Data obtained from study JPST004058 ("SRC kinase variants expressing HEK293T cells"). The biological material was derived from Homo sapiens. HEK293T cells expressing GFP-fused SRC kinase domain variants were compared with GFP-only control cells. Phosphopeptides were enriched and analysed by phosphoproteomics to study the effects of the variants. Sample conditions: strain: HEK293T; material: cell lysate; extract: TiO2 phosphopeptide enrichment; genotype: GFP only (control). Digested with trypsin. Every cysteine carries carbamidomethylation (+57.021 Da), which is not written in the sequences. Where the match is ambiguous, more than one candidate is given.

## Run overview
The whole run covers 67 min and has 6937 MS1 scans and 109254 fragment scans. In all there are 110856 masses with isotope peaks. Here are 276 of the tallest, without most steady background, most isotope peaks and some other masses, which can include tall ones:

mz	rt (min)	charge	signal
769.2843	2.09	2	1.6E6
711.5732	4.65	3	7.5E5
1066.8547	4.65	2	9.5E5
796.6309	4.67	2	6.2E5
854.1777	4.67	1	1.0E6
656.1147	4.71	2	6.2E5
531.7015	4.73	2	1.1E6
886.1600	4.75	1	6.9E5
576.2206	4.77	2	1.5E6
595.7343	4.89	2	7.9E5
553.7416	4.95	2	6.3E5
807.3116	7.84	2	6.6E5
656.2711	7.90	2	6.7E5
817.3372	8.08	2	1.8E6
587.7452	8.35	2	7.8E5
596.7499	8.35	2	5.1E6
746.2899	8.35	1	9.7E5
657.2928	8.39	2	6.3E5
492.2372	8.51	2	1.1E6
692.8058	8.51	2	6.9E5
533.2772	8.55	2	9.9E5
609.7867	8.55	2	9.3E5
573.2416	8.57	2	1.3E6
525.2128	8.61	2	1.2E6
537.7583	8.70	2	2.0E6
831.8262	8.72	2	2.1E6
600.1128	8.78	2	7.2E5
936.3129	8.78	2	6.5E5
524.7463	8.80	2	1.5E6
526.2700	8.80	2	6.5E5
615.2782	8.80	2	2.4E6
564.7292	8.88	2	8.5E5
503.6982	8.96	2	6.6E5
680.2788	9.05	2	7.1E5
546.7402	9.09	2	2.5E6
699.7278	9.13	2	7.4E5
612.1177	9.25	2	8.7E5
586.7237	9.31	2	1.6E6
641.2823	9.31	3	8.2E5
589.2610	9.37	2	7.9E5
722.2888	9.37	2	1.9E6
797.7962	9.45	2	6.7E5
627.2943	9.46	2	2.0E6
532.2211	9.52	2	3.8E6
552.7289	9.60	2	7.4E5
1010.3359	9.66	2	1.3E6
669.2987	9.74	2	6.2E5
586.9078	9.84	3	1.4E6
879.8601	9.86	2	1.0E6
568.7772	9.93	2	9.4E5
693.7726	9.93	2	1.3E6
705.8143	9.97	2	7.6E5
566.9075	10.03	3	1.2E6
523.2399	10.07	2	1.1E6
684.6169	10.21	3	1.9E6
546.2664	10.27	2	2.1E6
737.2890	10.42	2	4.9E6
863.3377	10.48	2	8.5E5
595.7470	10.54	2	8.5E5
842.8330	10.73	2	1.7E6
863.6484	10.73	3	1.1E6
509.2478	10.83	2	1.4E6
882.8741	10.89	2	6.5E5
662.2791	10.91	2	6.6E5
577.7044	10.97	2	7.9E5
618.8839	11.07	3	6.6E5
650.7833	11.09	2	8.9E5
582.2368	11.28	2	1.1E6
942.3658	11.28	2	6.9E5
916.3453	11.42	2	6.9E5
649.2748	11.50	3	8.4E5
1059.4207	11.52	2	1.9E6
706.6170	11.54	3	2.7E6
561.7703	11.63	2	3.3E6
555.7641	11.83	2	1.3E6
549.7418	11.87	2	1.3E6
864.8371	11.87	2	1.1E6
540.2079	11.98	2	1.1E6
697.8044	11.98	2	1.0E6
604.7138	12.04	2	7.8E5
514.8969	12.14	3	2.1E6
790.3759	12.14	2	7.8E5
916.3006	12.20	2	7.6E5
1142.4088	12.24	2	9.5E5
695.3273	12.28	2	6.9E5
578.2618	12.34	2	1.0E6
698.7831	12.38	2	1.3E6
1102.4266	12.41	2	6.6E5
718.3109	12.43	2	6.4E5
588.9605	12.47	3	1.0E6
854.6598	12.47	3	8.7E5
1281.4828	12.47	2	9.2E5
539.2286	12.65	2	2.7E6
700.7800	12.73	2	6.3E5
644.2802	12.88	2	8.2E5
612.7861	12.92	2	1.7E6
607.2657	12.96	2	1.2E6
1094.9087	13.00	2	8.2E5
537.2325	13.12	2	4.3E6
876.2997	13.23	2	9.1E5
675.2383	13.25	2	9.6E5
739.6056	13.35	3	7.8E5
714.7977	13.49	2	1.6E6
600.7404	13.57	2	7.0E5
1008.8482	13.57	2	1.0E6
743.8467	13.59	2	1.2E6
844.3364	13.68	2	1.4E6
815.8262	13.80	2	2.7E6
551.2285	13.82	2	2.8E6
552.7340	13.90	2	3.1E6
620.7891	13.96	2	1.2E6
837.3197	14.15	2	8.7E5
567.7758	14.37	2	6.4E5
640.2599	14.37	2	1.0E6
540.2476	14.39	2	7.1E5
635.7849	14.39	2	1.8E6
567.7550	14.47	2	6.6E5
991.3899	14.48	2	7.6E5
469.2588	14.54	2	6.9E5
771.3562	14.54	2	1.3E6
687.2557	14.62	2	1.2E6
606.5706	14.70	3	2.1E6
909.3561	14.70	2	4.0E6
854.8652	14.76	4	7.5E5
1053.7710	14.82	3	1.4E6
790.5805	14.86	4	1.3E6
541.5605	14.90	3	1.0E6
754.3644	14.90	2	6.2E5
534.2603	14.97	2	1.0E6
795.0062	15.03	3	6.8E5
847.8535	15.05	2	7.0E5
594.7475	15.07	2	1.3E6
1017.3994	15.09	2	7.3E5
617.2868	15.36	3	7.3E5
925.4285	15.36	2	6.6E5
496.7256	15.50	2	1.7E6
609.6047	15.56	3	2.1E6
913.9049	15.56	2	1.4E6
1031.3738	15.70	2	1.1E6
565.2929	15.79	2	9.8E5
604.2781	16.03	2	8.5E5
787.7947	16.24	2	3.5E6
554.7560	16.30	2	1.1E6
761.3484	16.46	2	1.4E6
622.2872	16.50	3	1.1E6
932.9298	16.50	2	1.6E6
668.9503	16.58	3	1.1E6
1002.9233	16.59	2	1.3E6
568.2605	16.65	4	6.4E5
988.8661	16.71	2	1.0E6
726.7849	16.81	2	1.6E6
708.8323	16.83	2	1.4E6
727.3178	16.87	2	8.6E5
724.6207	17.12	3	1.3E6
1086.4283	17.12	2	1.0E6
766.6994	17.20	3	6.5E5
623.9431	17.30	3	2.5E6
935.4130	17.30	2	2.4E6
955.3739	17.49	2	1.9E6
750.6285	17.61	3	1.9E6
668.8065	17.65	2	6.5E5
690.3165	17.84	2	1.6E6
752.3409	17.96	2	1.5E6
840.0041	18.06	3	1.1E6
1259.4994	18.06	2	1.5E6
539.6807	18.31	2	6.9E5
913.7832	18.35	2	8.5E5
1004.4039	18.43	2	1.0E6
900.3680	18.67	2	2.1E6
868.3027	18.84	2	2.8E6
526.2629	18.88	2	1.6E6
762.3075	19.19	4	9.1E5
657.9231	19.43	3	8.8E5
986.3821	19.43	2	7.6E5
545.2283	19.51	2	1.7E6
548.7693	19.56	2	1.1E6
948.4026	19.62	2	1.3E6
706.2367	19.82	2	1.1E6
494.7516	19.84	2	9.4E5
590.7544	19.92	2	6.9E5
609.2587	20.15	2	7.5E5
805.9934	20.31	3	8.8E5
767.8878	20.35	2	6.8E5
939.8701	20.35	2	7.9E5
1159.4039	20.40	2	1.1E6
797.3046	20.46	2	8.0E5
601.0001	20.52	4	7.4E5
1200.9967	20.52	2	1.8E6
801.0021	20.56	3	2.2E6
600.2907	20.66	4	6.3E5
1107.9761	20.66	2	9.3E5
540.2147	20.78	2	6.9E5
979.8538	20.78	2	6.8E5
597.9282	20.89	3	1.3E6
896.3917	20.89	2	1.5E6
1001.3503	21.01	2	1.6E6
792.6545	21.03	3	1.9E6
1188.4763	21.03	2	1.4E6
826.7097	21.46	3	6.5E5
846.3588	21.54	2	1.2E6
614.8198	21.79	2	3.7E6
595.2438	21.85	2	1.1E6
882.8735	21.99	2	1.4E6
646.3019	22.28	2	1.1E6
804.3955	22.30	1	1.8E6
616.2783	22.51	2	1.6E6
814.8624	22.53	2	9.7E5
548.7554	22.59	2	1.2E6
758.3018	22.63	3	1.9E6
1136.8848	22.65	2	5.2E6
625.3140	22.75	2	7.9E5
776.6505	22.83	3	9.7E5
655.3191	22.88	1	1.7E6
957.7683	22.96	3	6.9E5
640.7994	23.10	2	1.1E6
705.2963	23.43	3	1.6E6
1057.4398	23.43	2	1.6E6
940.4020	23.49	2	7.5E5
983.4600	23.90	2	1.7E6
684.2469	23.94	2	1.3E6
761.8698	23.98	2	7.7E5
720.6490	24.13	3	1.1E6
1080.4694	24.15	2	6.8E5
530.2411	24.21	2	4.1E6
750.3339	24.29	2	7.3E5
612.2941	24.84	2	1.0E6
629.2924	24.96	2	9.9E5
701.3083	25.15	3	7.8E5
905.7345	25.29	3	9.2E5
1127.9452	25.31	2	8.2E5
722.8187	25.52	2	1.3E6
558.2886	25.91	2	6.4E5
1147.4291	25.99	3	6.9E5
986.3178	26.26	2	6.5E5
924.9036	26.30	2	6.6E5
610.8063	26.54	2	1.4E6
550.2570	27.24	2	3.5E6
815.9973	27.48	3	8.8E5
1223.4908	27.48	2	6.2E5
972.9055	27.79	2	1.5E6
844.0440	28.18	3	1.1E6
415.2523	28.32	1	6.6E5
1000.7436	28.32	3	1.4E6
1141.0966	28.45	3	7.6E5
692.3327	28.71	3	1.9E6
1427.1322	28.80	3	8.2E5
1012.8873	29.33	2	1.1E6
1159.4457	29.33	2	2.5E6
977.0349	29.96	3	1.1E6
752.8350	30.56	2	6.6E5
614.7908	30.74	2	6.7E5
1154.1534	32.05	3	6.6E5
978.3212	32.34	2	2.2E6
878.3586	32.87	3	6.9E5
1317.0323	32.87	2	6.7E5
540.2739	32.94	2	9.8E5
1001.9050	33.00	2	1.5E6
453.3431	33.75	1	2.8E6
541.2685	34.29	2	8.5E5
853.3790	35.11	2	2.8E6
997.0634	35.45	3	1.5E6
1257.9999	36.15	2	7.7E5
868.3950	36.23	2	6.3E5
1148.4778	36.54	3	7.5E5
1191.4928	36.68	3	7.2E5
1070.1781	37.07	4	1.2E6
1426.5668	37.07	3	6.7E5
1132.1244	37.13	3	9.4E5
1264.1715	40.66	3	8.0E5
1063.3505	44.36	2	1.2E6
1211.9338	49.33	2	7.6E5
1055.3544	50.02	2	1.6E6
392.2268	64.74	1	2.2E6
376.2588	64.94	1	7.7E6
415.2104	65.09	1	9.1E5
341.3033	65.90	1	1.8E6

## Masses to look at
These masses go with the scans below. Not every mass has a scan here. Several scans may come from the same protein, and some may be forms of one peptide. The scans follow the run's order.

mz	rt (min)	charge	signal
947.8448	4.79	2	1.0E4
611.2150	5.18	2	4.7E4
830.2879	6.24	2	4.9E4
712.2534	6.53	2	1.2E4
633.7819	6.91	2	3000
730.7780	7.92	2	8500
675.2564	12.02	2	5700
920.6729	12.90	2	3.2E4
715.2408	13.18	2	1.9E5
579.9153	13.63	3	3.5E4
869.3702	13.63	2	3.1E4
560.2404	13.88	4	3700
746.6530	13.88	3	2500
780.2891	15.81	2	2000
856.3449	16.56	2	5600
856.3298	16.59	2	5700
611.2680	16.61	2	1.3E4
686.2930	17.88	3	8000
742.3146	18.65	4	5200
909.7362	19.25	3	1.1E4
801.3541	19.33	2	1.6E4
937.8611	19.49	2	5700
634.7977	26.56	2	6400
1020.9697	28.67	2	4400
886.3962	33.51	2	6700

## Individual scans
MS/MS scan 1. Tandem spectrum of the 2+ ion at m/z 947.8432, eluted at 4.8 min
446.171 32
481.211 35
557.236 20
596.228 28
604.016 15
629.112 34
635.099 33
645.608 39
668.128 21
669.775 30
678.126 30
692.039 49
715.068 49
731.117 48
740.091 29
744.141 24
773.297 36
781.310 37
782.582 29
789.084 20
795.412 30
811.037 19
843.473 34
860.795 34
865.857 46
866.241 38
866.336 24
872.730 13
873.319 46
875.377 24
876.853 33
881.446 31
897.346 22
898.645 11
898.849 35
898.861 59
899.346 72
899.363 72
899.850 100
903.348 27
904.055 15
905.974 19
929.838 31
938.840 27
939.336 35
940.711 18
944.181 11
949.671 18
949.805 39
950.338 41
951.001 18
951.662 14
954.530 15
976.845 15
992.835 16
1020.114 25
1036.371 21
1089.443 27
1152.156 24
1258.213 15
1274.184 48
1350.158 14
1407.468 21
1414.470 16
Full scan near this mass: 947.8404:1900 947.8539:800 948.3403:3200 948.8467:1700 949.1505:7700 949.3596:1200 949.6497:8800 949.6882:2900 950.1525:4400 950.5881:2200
Match: RDTDS(+79.97)DTQDANDSSCK
Confidence: 0.70
Runners-up: RDTDSDT(+79.97)QDANDSSCK (prob. 0.20)
From: Disks large-associated protein 4 (DLGAP4, Q9Y2H0)
Matched peaks (first sequence): 481.211 y4, 557.236 b5-H3PO4, 596.228 y5, 773.297 b7-H3PO4, 781.310 y7, 898.849 parent-H3PO4^2, 899.346 parent-H3PO4^2 iso1, 899.850 parent-H3PO4^2 iso2, 938.840 parent-H2O^2, 939.336 parent-NH3^2, 1407.468 y12, 1414.470 b12

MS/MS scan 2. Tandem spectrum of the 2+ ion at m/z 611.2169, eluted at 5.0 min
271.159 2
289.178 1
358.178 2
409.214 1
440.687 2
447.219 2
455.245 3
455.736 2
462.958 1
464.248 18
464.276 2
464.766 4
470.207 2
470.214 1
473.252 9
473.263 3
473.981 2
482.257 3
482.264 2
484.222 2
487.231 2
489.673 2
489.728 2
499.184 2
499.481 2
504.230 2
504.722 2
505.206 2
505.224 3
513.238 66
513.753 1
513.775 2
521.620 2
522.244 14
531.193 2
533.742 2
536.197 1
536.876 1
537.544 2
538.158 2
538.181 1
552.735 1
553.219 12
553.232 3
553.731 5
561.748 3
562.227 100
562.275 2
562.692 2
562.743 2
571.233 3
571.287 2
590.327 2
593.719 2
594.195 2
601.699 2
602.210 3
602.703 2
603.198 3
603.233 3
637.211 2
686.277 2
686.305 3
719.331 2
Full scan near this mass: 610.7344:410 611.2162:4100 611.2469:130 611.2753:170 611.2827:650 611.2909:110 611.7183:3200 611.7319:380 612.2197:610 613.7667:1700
Match: NRS(+79.97)FS(+79.97)RS(+79.97)K
Confidence: 0.50
Runners-up: something else (prob. 0.50)
From: Serine/arginine-rich splicing factor 10 (SRSF10, O75494), if the peptide is right
Matched peaks: 470.214 y3, 505.206 y7-H3PO4^2, 538.158 b7^2, 562.227 parent-H3PO4^2, 602.210 parent-H2O^2, 602.703 parent-NH3^2, 637.211 y4, 686.305 y5-H3PO4

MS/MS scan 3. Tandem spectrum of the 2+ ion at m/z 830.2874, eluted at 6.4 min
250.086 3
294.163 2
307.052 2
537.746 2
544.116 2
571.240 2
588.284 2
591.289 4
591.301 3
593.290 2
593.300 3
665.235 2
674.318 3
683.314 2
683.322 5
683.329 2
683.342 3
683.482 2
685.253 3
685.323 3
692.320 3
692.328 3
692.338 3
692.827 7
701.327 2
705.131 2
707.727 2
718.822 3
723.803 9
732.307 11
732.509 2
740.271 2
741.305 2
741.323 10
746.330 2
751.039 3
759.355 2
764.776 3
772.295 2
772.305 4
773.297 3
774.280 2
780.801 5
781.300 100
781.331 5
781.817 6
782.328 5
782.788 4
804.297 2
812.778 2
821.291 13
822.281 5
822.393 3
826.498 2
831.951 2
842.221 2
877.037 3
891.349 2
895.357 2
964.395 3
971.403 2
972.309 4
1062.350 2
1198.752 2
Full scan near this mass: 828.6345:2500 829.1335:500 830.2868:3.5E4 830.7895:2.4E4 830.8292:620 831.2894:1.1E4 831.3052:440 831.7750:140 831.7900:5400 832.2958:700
Match: RHS(+79.97)HS(+79.97)HS(+79.97)PMSTR
Confidence: 0.35
Runners-up: RHS(+79.97)HSHS(+79.97)PMS(+79.97)TR (prob. 0.15); RHS(+79.97)HSHS(+79.97)PMST(+79.97)R (prob. 0.05); something else (prob. 0.45)
From: Transformer-2 protein homolog beta (TRA2B, P62995), if the peptide is right
Matched peaks (first sequence): 294.163 b2, 591.289 y5, 740.271 y6-H2O, 781.300 parent-H3PO4^2, 804.297 b6-H3PO4, 821.291 parent-H2O^2, 895.357 y7, 1062.350 y8

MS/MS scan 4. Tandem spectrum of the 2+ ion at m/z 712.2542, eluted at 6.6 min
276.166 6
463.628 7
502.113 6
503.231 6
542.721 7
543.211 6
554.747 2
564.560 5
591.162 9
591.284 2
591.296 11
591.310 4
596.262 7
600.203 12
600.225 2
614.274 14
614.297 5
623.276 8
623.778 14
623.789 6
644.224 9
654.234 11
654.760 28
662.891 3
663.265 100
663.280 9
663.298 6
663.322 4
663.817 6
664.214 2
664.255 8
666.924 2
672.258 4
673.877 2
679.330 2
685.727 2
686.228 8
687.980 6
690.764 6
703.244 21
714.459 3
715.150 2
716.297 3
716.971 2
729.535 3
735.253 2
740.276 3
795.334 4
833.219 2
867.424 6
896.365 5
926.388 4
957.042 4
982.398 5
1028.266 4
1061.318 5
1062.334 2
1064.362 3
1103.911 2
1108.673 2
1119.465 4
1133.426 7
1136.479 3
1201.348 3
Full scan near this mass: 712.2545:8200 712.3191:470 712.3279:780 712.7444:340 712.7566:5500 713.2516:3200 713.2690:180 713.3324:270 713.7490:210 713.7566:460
Match: HS(+79.97)HSHS(+79.97)PMSTR
Confidence: 0.55
Runners-up: HSHS(+79.97)HS(+79.97)PMSTR (prob. 0.20); HS(+79.97)HS(+79.97)HSPMSTR (prob. 0.10)
From: Transformer-2 protein homolog beta (TRA2B, P62995)
Matched peaks (first sequence): 276.166 y2, 591.296 y5, 663.265 parent-H3PO4^2, 703.244 parent-H2O^2, 735.253 b6-H3PO4, 740.276 y6-H2O, 833.219 b6, 982.398 y8, 1061.318 b8, 1119.465 y9

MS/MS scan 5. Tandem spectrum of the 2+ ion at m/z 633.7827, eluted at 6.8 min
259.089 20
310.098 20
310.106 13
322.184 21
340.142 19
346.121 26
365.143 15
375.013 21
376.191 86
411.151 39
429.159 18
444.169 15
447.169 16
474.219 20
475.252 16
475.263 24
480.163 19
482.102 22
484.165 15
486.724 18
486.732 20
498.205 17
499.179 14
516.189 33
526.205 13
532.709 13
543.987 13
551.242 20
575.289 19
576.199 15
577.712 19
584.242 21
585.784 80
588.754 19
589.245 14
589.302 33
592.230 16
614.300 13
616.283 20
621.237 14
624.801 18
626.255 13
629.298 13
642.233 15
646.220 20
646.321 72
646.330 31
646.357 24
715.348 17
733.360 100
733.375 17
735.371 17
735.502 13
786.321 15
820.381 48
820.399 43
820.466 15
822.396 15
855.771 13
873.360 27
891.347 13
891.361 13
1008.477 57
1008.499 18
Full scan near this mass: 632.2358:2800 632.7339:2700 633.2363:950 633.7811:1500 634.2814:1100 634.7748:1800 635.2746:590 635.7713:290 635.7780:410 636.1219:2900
Match: EESTSSGNVSNR
Confidence: 0.99
Runners-up: none close
From: Transcription elongation factor A protein 1 (TCEA1, P23193)
Matched peaks: 259.089 b2, 346.121 b3, 376.191 y3, 429.159 b4-H2O, 447.169 b4, 475.263 y4, 516.189 b5-H2O, 589.302 y5, 621.237 b6, 629.298 y6-NH3, 646.330 y6, 715.348 y7-H2O, 733.360 y7, 820.399 y8, 873.360 b9-H2O, 891.361 b9, 1008.477 y10

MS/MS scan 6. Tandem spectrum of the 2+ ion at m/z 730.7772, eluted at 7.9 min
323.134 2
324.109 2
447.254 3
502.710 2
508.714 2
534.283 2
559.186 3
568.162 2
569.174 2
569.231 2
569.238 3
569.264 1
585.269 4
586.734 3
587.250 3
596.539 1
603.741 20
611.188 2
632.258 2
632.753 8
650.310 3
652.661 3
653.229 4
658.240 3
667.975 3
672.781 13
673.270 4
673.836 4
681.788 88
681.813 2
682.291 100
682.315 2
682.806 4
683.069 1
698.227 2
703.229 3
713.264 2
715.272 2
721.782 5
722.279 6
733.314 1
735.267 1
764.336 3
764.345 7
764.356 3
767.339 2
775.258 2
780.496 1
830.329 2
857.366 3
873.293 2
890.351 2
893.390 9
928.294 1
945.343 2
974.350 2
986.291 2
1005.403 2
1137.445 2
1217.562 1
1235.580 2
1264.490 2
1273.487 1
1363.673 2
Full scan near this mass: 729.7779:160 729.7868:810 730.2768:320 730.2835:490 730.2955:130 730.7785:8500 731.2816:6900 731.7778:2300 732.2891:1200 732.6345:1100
Match: VGS(+79.97)DEEDDSGKDK
Confidence: 0.99
Runners-up: none close
From: Heat shock protein HSP 90-beta (HSP90AB1, P08238) (or a close relative)
Matched peaks: 447.254 y4, 502.710 y9-H2O^2, 534.283 y5, 568.162 b5, 569.231 y10^2, 603.741 y11-H3PO4^2, 632.258 y12-H3PO4^2, 681.788 parent-H3PO4^2, 682.291 parent-H3PO4^2 iso1, 721.782 parent-H2O^2, 722.279 parent-H2O^2 iso1, 764.345 y7, 893.390 y8, 1005.403 y9-NH3, 1137.445 y10

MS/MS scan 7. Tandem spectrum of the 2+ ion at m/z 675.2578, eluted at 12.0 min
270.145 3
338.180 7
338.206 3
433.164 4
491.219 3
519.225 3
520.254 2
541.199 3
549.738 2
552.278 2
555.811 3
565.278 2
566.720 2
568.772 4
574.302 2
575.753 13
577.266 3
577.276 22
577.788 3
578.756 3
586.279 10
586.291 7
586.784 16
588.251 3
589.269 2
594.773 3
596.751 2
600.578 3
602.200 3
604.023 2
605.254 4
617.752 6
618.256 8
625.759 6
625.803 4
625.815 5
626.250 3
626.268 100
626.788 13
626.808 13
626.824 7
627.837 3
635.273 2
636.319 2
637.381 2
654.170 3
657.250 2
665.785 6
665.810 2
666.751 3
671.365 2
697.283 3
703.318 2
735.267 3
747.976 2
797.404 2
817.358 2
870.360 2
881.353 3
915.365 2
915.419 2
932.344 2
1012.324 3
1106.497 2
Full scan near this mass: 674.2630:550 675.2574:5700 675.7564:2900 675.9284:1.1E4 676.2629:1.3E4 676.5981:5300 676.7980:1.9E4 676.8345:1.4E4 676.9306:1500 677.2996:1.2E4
Match: S(+79.97)RS(+79.97)YSRDYR
Confidence: 0.35
Runners-up: S(+79.97)RSY(+79.97)SRDYR (prob. 0.20); S(+79.97)RSYS(+79.97)RDYR (prob. 0.15); SRS(+79.97)Y(+79.97)SRDYR (prob. 0.10); something else (prob. 0.20)
From: Transformer-2 protein homolog beta (TRA2B, P62995), if the peptide is right
Matched peaks (first sequence): 338.180 y2, 626.268 parent-H3PO4^2, 654.170 b4, 666.751 parent-NH3^2, 1012.324 b7

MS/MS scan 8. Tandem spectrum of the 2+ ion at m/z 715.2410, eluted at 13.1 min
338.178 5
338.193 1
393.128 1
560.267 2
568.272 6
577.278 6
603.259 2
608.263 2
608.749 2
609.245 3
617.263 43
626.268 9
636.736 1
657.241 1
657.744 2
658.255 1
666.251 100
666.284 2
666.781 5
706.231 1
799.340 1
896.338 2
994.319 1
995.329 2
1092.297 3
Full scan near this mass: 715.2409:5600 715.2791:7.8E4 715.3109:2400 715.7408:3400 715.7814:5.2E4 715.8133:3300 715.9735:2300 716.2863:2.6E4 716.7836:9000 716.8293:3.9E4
Match: unidentified

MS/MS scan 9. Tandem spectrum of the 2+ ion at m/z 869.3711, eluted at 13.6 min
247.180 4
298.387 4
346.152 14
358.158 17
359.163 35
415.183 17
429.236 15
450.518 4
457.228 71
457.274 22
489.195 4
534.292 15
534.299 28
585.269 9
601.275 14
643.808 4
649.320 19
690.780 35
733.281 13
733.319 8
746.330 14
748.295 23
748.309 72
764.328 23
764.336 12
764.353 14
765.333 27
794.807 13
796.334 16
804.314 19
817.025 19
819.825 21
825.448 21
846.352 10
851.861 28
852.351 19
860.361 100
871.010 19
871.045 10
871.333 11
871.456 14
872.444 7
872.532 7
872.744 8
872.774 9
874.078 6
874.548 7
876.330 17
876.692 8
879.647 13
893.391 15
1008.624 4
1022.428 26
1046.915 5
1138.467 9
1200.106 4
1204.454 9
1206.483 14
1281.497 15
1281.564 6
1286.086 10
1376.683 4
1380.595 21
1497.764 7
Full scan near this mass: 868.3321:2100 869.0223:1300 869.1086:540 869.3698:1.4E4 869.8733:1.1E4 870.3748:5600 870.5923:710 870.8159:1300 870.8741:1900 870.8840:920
Relative to scan 6, this peptide measures about 277.19 Da heavier. The peaks in common include that scan's y5, y7 and y8.
Match: IEDVGSDEEDDSGKDK
Confidence: 0.99
Runners-up: none close
From: Heat shock protein HSP 90-beta (HSP90AB1, P08238) (or a close relative)
Matched peaks: 358.158 b3, 429.236 a4, 457.228 b4, 534.292 y5, 601.275 b6, 649.320 y6, 690.780 y13^2, 746.330 y7-H2O, 748.309 y14^2, 764.336 y7, 804.314 y15-NH3^2, 860.361 parent-H2O^2, 893.391 y8, 1022.428 y9, 1204.454 b11, 1206.483 y11-H2O, 1281.497 y12, 1380.595 y13

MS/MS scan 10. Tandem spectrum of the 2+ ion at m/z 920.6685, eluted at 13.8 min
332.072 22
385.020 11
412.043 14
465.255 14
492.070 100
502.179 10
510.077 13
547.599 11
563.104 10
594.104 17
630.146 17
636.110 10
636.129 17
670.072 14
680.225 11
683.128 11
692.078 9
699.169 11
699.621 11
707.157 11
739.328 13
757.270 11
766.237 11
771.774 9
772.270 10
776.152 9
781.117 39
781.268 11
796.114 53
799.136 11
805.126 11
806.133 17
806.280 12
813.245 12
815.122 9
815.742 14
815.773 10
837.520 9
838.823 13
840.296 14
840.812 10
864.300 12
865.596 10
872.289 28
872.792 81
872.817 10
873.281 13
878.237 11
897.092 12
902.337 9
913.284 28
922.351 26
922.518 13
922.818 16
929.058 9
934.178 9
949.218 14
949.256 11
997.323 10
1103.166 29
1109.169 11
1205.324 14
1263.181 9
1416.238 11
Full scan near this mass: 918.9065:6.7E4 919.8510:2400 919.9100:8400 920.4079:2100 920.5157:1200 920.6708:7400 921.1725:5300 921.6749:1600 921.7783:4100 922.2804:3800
Match: unknown

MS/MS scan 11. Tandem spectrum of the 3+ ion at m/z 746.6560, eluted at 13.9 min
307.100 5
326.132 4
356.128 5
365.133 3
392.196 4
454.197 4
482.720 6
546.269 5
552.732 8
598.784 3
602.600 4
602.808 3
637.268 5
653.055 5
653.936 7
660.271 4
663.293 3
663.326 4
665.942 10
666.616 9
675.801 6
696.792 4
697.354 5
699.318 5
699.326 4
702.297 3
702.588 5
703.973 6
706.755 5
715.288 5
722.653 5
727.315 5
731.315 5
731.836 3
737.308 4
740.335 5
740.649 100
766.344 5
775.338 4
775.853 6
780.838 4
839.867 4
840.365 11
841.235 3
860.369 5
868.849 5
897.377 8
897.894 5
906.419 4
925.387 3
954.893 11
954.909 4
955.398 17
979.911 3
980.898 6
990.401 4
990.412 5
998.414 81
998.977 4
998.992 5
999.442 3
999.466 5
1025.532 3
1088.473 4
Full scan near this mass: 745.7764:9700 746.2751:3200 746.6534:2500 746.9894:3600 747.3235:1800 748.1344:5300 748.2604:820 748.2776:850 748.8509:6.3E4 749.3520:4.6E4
Match: EISDDEAEEEKGEKEEEDK
Confidence: 0.90
Runners-up: none close
From: Heat shock protein HSP 90-beta (HSP90AB1, P08238) (or a close relative)
Matched peaks: 546.269 y9^2, 665.942 y17^3, 731.315 y12-NH3^2, 740.649 parent-H2O^3, 766.344 y13-H2O^2, 775.338 y13^2, 839.867 y14^2, 897.377 y15^2, 906.419 y7, 954.893 y16^2, 955.398 y16^2 iso1, 979.911 b17-H2O^2, 998.414 y17^2

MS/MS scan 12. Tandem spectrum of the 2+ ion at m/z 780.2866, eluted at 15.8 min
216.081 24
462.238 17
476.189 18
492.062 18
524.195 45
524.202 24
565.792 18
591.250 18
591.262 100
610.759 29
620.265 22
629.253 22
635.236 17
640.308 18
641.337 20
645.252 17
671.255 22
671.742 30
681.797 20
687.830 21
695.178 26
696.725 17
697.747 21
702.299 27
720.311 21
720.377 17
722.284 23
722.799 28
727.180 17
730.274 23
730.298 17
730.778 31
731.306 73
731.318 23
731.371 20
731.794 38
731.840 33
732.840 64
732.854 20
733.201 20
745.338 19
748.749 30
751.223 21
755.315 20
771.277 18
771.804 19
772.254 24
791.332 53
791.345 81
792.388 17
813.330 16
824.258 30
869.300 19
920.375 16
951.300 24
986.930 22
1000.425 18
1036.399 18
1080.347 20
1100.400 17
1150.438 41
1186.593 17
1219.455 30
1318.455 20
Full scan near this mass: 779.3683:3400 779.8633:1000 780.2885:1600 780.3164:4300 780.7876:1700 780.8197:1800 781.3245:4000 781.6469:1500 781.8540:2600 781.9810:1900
Match: EIS(+79.97)DDEAEEEKGE
Confidence: 0.99
Runners-up: none close
From: Heat shock protein HSP 90-beta (HSP90AB1, P08238) (or a close relative)
Matched peaks: 591.262 y5, 629.253 b11-H3PO4^2, 671.255 b6-H3PO4, 697.747 b12-H2O^2, 702.299 y6-H2O, 720.311 y6, 731.306 parent-H3PO4^2, 751.223 b6-H2O, 771.277 parent-H2O^2, 791.345 y7, 920.375 y8, 951.300 b8-H2O, 1080.347 b9-H2O, 1150.438 y10, 1219.455 y11-H3PO4

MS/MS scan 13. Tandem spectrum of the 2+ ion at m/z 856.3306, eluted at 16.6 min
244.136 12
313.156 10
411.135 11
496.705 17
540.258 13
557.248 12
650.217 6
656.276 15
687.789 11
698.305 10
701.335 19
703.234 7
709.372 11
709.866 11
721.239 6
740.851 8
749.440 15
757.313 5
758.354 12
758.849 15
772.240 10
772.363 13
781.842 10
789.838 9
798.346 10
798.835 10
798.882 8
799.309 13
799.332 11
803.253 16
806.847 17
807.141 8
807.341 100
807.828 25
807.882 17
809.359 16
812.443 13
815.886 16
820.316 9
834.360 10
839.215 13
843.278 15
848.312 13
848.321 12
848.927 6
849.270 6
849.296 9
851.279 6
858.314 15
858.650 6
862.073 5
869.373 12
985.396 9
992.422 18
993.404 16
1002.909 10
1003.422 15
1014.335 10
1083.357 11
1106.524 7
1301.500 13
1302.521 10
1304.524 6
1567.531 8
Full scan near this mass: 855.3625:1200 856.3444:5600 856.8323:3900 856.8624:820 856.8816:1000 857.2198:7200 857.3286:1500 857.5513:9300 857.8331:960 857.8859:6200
Match: RSS(+79.97)PPS(+79.97)AGNS(+79.97)PSSLK
Confidence: 0.45
Runners-up: RSS(+79.97)PPS(+79.97)AGNSPS(+79.97)SLK (prob. 0.05); something else (prob. 0.50)
From: Krueppel-like factor 3 (KLF3, P57682), if the peptide is right
Matched peaks (first sequence): 244.136 b2, 313.156 b3-H3PO4, 411.135 b3, 698.305 y6, 772.240 b6, 807.341 parent-H3PO4^2, 843.278 b7, 869.373 y8, 1014.335 b9, 1083.357 b10-H3PO4, 1301.500 y12

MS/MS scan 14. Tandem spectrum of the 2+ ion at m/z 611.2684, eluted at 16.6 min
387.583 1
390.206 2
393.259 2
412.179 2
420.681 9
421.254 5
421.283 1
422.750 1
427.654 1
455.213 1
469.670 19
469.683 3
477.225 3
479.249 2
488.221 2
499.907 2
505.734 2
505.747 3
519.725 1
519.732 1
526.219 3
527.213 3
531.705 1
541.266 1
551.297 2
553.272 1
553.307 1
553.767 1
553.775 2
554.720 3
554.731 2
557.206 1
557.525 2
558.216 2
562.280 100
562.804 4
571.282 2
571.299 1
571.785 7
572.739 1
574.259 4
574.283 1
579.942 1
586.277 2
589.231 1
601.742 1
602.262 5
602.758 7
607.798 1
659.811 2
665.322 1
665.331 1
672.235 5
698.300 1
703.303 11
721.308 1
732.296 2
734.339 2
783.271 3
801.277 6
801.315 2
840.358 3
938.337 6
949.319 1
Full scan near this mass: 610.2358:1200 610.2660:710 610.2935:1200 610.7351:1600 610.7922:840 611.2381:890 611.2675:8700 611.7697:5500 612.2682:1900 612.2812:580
Match: LGIHEDS(+79.97)TNR
Confidence: 0.95
Runners-up: LGIHEDST(+79.97)NR (prob. 0.05)
From: Heat shock protein HSP 90-beta (HSP90AB1, P08238)
Matched peaks (first sequence): 390.206 y3, 393.259 a4, 420.681 y7-H3PO4^2, 421.254 b4, 469.670 y7^2, 477.225 y8-H3PO4^2, 505.734 y9-H3PO4^2, 526.219 y8^2, 554.720 y9^2, 557.206 y4, 562.280 parent-H3PO4^2, 574.259 y5-H3PO4, 602.262 parent-H2O^2, 602.758 parent-NH3^2, 665.322 b6, 672.235 y5, 703.303 y6-H3PO4, 734.339 b7-H3PO4, 783.271 y6-H2O, 801.277 y6, 840.358 y7-H3PO4, 938.337 y7

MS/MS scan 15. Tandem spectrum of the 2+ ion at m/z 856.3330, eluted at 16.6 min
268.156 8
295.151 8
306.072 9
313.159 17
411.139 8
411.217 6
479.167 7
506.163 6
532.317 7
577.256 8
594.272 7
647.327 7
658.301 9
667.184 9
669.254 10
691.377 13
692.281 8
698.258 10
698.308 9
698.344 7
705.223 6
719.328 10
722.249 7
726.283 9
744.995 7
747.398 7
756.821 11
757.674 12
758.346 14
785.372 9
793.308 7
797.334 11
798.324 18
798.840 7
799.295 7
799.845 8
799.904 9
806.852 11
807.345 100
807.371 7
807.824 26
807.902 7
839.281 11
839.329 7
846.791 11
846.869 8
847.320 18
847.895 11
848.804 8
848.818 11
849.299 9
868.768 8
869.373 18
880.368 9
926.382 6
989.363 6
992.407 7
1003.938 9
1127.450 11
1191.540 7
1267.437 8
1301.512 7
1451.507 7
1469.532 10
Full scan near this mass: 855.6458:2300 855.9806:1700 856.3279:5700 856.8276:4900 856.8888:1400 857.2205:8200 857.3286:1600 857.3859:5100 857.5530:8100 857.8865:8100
Match: RSS(+79.97)PPS(+79.97)AGNS(+79.97)PSSLK
Confidence: 0.15
Runners-up: RSS(+79.97)PPS(+79.97)AGNSPS(+79.97)SLK (prob. 0.05); RSS(+79.97)PPSAGNS(+79.97)PS(+79.97)SLK (prob. 0.05); something else (prob. 0.75)
From: Krueppel-like factor 3 (KLF3, P57682), if the peptide is right
Matched peaks (first sequence): 313.159 b3-H3PO4, 411.139 b3, 698.308 y6, 807.345 parent-H3PO4^2, 847.320 parent-H2O^2, 869.373 y8, 1267.437 b12-H3PO4, 1301.512 y12, 1451.507 y13-NH3

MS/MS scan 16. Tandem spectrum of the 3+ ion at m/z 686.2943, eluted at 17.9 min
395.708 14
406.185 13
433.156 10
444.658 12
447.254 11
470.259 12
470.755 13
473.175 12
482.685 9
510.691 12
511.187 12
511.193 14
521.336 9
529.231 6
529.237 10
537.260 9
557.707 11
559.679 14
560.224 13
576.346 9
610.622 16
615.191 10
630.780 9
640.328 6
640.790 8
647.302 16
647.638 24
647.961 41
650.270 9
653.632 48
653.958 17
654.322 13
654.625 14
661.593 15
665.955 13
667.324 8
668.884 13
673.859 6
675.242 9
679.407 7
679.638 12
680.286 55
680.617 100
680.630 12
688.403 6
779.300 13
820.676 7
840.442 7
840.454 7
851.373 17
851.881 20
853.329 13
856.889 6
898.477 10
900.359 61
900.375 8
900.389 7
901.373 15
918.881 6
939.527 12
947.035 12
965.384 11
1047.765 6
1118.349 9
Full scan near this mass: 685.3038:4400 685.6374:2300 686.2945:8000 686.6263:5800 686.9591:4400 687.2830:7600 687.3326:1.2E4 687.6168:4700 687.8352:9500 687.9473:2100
Match: EKPKIEDVGS(+79.97)DEEDDSGK
Confidence: 0.75
Runners-up: something else (prob. 0.25)
From: Heat shock protein HSP 90-beta (HSP90AB1, P08238) (or a close relative), if the peptide is right
Matched peaks: 406.185 y4, 470.259 b8^2, 510.691 y10-H3PO4^2, 511.193 y10-H3PO4^2 iso1, 559.679 y10^2, 560.224 y11-H3PO4^2, 630.780 b11-H2O^2, 650.270 y6, 653.632 parent-H3PO4^3, 680.286 parent-H2O^3, 680.617 parent-NH3^3, 779.300 y7, 840.442 b7, 851.373 y16-H3PO4^2, 851.881 y16-H3PO4^2 iso1, 900.359 y16^2, 1118.349 y10

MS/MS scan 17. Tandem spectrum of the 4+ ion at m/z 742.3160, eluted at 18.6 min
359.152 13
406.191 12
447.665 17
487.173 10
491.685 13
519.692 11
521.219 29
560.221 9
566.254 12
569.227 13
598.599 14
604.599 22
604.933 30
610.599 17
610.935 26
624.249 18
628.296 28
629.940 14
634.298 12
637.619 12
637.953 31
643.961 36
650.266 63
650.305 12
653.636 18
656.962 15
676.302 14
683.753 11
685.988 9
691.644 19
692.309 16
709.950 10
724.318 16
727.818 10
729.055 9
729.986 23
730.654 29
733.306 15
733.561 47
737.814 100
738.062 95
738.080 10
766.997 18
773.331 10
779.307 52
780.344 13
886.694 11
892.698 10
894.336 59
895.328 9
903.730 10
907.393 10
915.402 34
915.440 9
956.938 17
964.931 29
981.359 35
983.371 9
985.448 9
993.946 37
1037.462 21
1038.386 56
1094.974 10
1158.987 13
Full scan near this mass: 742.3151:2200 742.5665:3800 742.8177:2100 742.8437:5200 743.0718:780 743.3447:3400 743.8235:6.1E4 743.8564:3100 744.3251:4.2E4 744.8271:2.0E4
Match: EEEDKDDEEKPKIEDVGSDEEDDSGK
Confidence: 0.90
Runners-up: none close
From: Heat shock protein HSP 90-beta (HSP90AB1, P08238)
Matched peaks: 406.191 y4, 447.665 y8^2, 487.173 b8-NH3^2, 519.692 y10^2, 521.219 y5, 560.221 y11-H2O^2, 569.227 y11^2, 610.599 b15^3, 610.935 b15^3 iso1, 624.249 b10^2, 650.266 y6, 691.644 b18^3, 727.818 b12-H2O^2, 729.986 b19^3, 737.814 parent-H2O^4, 738.062 parent-NH3^4, 779.307 y7, 892.698 b23^3, 894.336 y8, 915.402 b15^2, 915.440 y17-H2O^2, 964.931 b16^2, 981.359 y9, 1038.386 y10, 1158.987 b20^2

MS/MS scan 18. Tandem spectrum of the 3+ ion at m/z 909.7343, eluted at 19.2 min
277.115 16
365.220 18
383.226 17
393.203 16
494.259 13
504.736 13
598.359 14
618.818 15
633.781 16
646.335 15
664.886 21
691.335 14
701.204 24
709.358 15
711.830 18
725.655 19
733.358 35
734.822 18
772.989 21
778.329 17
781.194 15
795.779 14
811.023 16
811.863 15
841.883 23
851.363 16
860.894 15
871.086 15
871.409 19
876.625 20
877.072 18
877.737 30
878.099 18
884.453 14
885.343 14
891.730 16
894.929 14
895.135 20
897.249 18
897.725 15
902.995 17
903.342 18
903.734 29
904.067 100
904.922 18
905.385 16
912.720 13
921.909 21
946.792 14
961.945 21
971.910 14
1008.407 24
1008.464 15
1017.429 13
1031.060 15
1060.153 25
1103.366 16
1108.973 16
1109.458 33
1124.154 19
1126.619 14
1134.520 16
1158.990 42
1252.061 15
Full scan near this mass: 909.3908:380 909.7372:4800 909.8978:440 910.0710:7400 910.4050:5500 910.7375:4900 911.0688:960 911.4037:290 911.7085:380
Relative to scan 5, the neutral mass is about 1460.63 Da heavier. Recurring here: scan 5's y6, y7 and y10.
Match: EPAITSQNS(+79.97)PEAREESTSSGNVSNR
Confidence: 0.70
Runners-up: EPAITS(+79.97)QNSPEAREESTSSGNVSNR (prob. 0.10); something else (prob. 0.20)
From: Transcription elongation factor A protein 1 (TCEA1, P23193), if the peptide is right
Matched peaks (first sequence): 383.226 int. PAIT, 494.259 b5-H2O, 504.736 y10^2, 633.781 y12^2, 646.335 y6, 709.358 b7-H2O, 711.830 y13^2, 733.358 y7, 811.863 y15^2, 851.363 b15-H2O^2, 877.072 parent-H3PO4^3, 903.734 parent-H2O^3, 904.067 parent-NH3^3, 1008.407 b9, 1008.464 y10, 1158.990 y21^2

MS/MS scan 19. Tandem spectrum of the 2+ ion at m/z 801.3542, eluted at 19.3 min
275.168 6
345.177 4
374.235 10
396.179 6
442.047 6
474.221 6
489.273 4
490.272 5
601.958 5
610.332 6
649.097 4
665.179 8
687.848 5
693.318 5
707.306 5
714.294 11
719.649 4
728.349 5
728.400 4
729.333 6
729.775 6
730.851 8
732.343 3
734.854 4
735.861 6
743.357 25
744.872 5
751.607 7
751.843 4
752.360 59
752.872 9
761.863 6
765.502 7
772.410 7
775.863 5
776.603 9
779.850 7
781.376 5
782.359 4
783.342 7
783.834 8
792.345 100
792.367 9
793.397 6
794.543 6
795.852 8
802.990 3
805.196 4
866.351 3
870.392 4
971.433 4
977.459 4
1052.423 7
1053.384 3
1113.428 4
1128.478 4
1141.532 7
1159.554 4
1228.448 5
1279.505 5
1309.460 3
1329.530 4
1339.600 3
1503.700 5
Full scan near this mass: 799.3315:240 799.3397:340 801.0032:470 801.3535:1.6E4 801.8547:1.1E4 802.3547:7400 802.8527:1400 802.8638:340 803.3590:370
Match: ESKEEETS(+79.97)IDVAGK
Confidence: 0.50
Runners-up: ESKEEET(+79.97)SIDVAGK (prob. 0.50)
From: Monocarboxylate transporter 1 (SLC16A1, P53985)
Matched peaks (first sequence): 275.168 y3, 345.177 b3, 374.235 y4, 474.221 b4, 489.273 y5, 687.848 y13-H3PO4^2, 693.318 y12^2, 714.294 b6-H2O, 752.360 parent-H3PO4^2, 772.410 y8-H3PO4, 792.345 parent-H2O^2, 870.392 y8, 1113.428 b9, 1128.478 y10, 1159.554 y11-H3PO4, 1228.448 b10

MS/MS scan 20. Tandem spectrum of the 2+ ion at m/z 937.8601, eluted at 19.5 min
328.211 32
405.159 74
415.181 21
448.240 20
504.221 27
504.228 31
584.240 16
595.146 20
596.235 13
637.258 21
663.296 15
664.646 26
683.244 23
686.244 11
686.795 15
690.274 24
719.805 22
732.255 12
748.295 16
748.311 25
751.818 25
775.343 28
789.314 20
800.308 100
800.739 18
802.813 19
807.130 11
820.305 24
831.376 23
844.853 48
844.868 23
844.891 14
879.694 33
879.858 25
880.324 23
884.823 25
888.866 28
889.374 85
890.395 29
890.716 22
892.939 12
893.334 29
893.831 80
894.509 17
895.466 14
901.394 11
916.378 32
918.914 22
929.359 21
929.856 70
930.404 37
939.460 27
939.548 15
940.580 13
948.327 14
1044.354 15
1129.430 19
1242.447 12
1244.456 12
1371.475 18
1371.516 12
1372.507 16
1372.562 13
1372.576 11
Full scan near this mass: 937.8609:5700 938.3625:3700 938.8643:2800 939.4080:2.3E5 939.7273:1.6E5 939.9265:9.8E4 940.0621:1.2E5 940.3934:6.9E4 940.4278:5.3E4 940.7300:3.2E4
Match: RAVSEGCAS(+79.97)EDEVEGEA
Confidence: 0.90
Runners-up: none close
From: TBC1 domain family member 2A (TBC1D2, Q9BYX2)
Matched peaks: 405.159 y4, 415.181 int. EVEG, 504.228 y5, 637.258 b12-H3PO4^2, 686.244 b12^2, 686.795 b13-H3PO4^2, 748.295 y7, 800.308 b14^2, 820.305 b15-NH3^2, 831.376 b8, 884.823 b16-NH3^2, 888.866 parent-H3PO4^2, 893.334 b16^2, 929.359 parent-NH3^2, 1044.354 y9, 1242.447 b11, 1371.475 b12, 1372.576 b13-H3PO4

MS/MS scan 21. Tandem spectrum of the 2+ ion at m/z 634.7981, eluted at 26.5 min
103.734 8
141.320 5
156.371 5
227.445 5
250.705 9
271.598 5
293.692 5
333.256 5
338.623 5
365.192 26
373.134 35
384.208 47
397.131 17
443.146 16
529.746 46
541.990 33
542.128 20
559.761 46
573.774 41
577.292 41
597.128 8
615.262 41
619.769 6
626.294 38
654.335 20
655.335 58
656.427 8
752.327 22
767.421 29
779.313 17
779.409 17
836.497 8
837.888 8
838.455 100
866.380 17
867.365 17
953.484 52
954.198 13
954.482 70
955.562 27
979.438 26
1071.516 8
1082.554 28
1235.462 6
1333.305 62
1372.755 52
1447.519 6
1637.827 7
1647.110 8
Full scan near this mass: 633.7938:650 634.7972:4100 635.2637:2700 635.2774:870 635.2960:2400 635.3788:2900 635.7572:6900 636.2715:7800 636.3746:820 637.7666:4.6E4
Match: DAEDALHNLDR
Confidence: 0.99
Runners-up: none close
From: Serine/arginine-rich splicing factor 10 (SRSF10, O75494)
Matched peaks: 365.192 int. LHN, 384.208 y6^2, 577.292 y10^2, 615.262 b6, 626.294 parent-NH3^2, 654.335 y5, 752.327 b7, 767.421 y6, 838.455 y7, 866.380 b8, 953.484 y8, 979.438 b9

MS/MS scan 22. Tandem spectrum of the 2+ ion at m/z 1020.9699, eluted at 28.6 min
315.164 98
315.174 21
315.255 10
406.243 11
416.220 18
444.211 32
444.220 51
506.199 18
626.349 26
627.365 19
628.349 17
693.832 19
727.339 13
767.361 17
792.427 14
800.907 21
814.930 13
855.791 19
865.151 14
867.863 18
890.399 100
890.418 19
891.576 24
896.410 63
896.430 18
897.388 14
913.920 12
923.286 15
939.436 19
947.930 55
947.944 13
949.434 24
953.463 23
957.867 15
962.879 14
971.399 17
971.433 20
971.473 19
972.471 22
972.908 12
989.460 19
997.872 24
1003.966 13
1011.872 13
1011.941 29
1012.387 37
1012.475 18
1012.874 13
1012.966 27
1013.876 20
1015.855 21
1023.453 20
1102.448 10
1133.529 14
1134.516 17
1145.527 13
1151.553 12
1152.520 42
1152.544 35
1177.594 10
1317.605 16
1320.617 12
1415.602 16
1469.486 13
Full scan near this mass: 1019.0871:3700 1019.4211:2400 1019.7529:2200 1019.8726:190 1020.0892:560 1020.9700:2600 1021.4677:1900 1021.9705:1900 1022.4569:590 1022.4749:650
Match: EASRPPEEPSAPS(+79.97)PTLPAQ
Confidence: 0.80
Runners-up: something else (prob. 0.20)
From: Negative elongation factor A (NELFA, Q9H3P2), if the peptide is right
Matched peaks: 315.164 y3, 315.174 int. ASR, 444.220 b4, 626.349 y6, 767.361 b7, 792.427 y8-H3PO4, 890.399 y8, 896.410 b8, 947.930 b18^2, 1133.529 b11-H2O, 1134.516 b11-NH3, 1145.527 y11, 1317.605 b13-H3PO4, 1415.602 b13

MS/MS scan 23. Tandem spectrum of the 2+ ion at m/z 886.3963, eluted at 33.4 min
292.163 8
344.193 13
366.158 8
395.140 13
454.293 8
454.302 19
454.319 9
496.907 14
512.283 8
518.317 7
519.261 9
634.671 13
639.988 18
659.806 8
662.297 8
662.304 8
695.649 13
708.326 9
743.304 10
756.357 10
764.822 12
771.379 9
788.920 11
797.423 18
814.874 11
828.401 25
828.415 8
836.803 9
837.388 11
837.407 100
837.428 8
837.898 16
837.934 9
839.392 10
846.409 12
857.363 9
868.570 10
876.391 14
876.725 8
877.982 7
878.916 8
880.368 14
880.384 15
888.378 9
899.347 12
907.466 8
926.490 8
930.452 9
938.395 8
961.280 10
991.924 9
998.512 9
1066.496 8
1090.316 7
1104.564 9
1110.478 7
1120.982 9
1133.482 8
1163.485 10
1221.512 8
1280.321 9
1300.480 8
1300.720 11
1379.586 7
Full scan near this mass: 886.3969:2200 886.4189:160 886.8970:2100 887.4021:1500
Match: RAS(+79.97)PGLSMPSSS(+79.97)PPIK
Confidence: 0.40
Runners-up: RAS(+79.97)PGLSMPSS(+79.97)SPPIK (prob. 0.25); RAS(+79.97)PGLSMPS(+79.97)SSPPIK (prob. 0.20)
From: Krueppel-like factor 3 (KLF3, P57682)
Matched peaks (first sequence): 395.140 b3, 454.302 y4, 662.304 b6, 708.326 y6, 837.407 parent-H3PO4^2, 880.368 b8, 1110.478 y10, 1133.482 b11-H2O, 1300.480 b12-H2O

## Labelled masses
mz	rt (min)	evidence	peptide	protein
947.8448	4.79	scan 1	RDTDS(+79.97)DTQDANDSSCK (site uncertain)	DLGAP4
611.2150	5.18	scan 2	NRS(+79.97)FS(+79.97)RS(+79.97)K (uncertain)	SRSF10, if the peptide is right
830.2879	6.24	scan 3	RHS(+79.97)HS(+79.97)HS(+79.97)PMSTR (only a guess)	TRA2B, if the peptide is right
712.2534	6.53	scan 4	HS(+79.97)HSHS(+79.97)PMSTR (site uncertain)	TRA2B
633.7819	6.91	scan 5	EESTSSGNVSNR	TCEA1
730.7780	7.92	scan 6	VGS(+79.97)DEEDDSGKDK	HSP90AB1 (or a close relative)
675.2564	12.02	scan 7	S(+79.97)RS(+79.97)YSRDYR (only a guess)	TRA2B, if the peptide is right
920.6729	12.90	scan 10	unlabelled	-
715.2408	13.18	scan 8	unlabelled	-
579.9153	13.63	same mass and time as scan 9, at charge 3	IEDVGSDEEDDSGKDK	HSP90AB1 (or a close relative)
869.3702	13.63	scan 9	IEDVGSDEEDDSGKDK	HSP90AB1 (or a close relative)
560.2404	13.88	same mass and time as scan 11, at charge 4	EISDDEAEEEKGEKEEEDK	HSP90AB1 (or a close relative)
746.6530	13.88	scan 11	EISDDEAEEEKGEKEEEDK	HSP90AB1 (or a close relative)
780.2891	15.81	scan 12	EIS(+79.97)DDEAEEEKGE	HSP90AB1 (or a close relative)
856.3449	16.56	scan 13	RSS(+79.97)PPS(+79.97)AGNS(+79.97)PSSLK (only a guess)	KLF3, if the peptide is right
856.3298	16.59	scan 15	RSS(+79.97)PPS(+79.97)AGNS(+79.97)PSSLK (only a guess)	KLF3, if the peptide is right
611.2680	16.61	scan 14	LGIHEDS(+79.97)TNR (site uncertain)	HSP90AB1
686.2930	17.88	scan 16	EKPKIEDVGS(+79.97)DEEDDSGK (uncertain)	HSP90AB1 (or a close relative), if the peptide is right
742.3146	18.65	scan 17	EEEDKDDEEKPKIEDVGSDEEDDSGK	HSP90AB1
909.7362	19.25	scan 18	EPAITSQNS(+79.97)PEAREESTSSGNVSNR (uncertain)	TCEA1, if the peptide is right
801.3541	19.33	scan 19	ESKEEETS(+79.97)IDVAGK (site uncertain)	SLC16A1
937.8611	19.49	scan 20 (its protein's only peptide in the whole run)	RAVSEGCAS(+79.97)EDEVEGEA	TBC1D2 (rests on one peptide)
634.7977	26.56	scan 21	DAEDALHNLDR	SRSF10
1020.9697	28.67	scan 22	EASRPPEEPSAPS(+79.97)PTLPAQ (uncertain)	NELFA, if the peptide is right
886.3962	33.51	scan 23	RAS(+79.97)PGLSMPSSS(+79.97)PPIK (site uncertain)	KLF3

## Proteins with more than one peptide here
- Scans 6, 9, 11, 12, 14 and 17: 6 peptides of Heat shock protein HSP 90-beta (HSP90AB1, P08238). These scans cover residues 224-265 and 439-448 of its 724 residues. 4 of the peptides could also come from a close relative. Scan 16 may belong here too.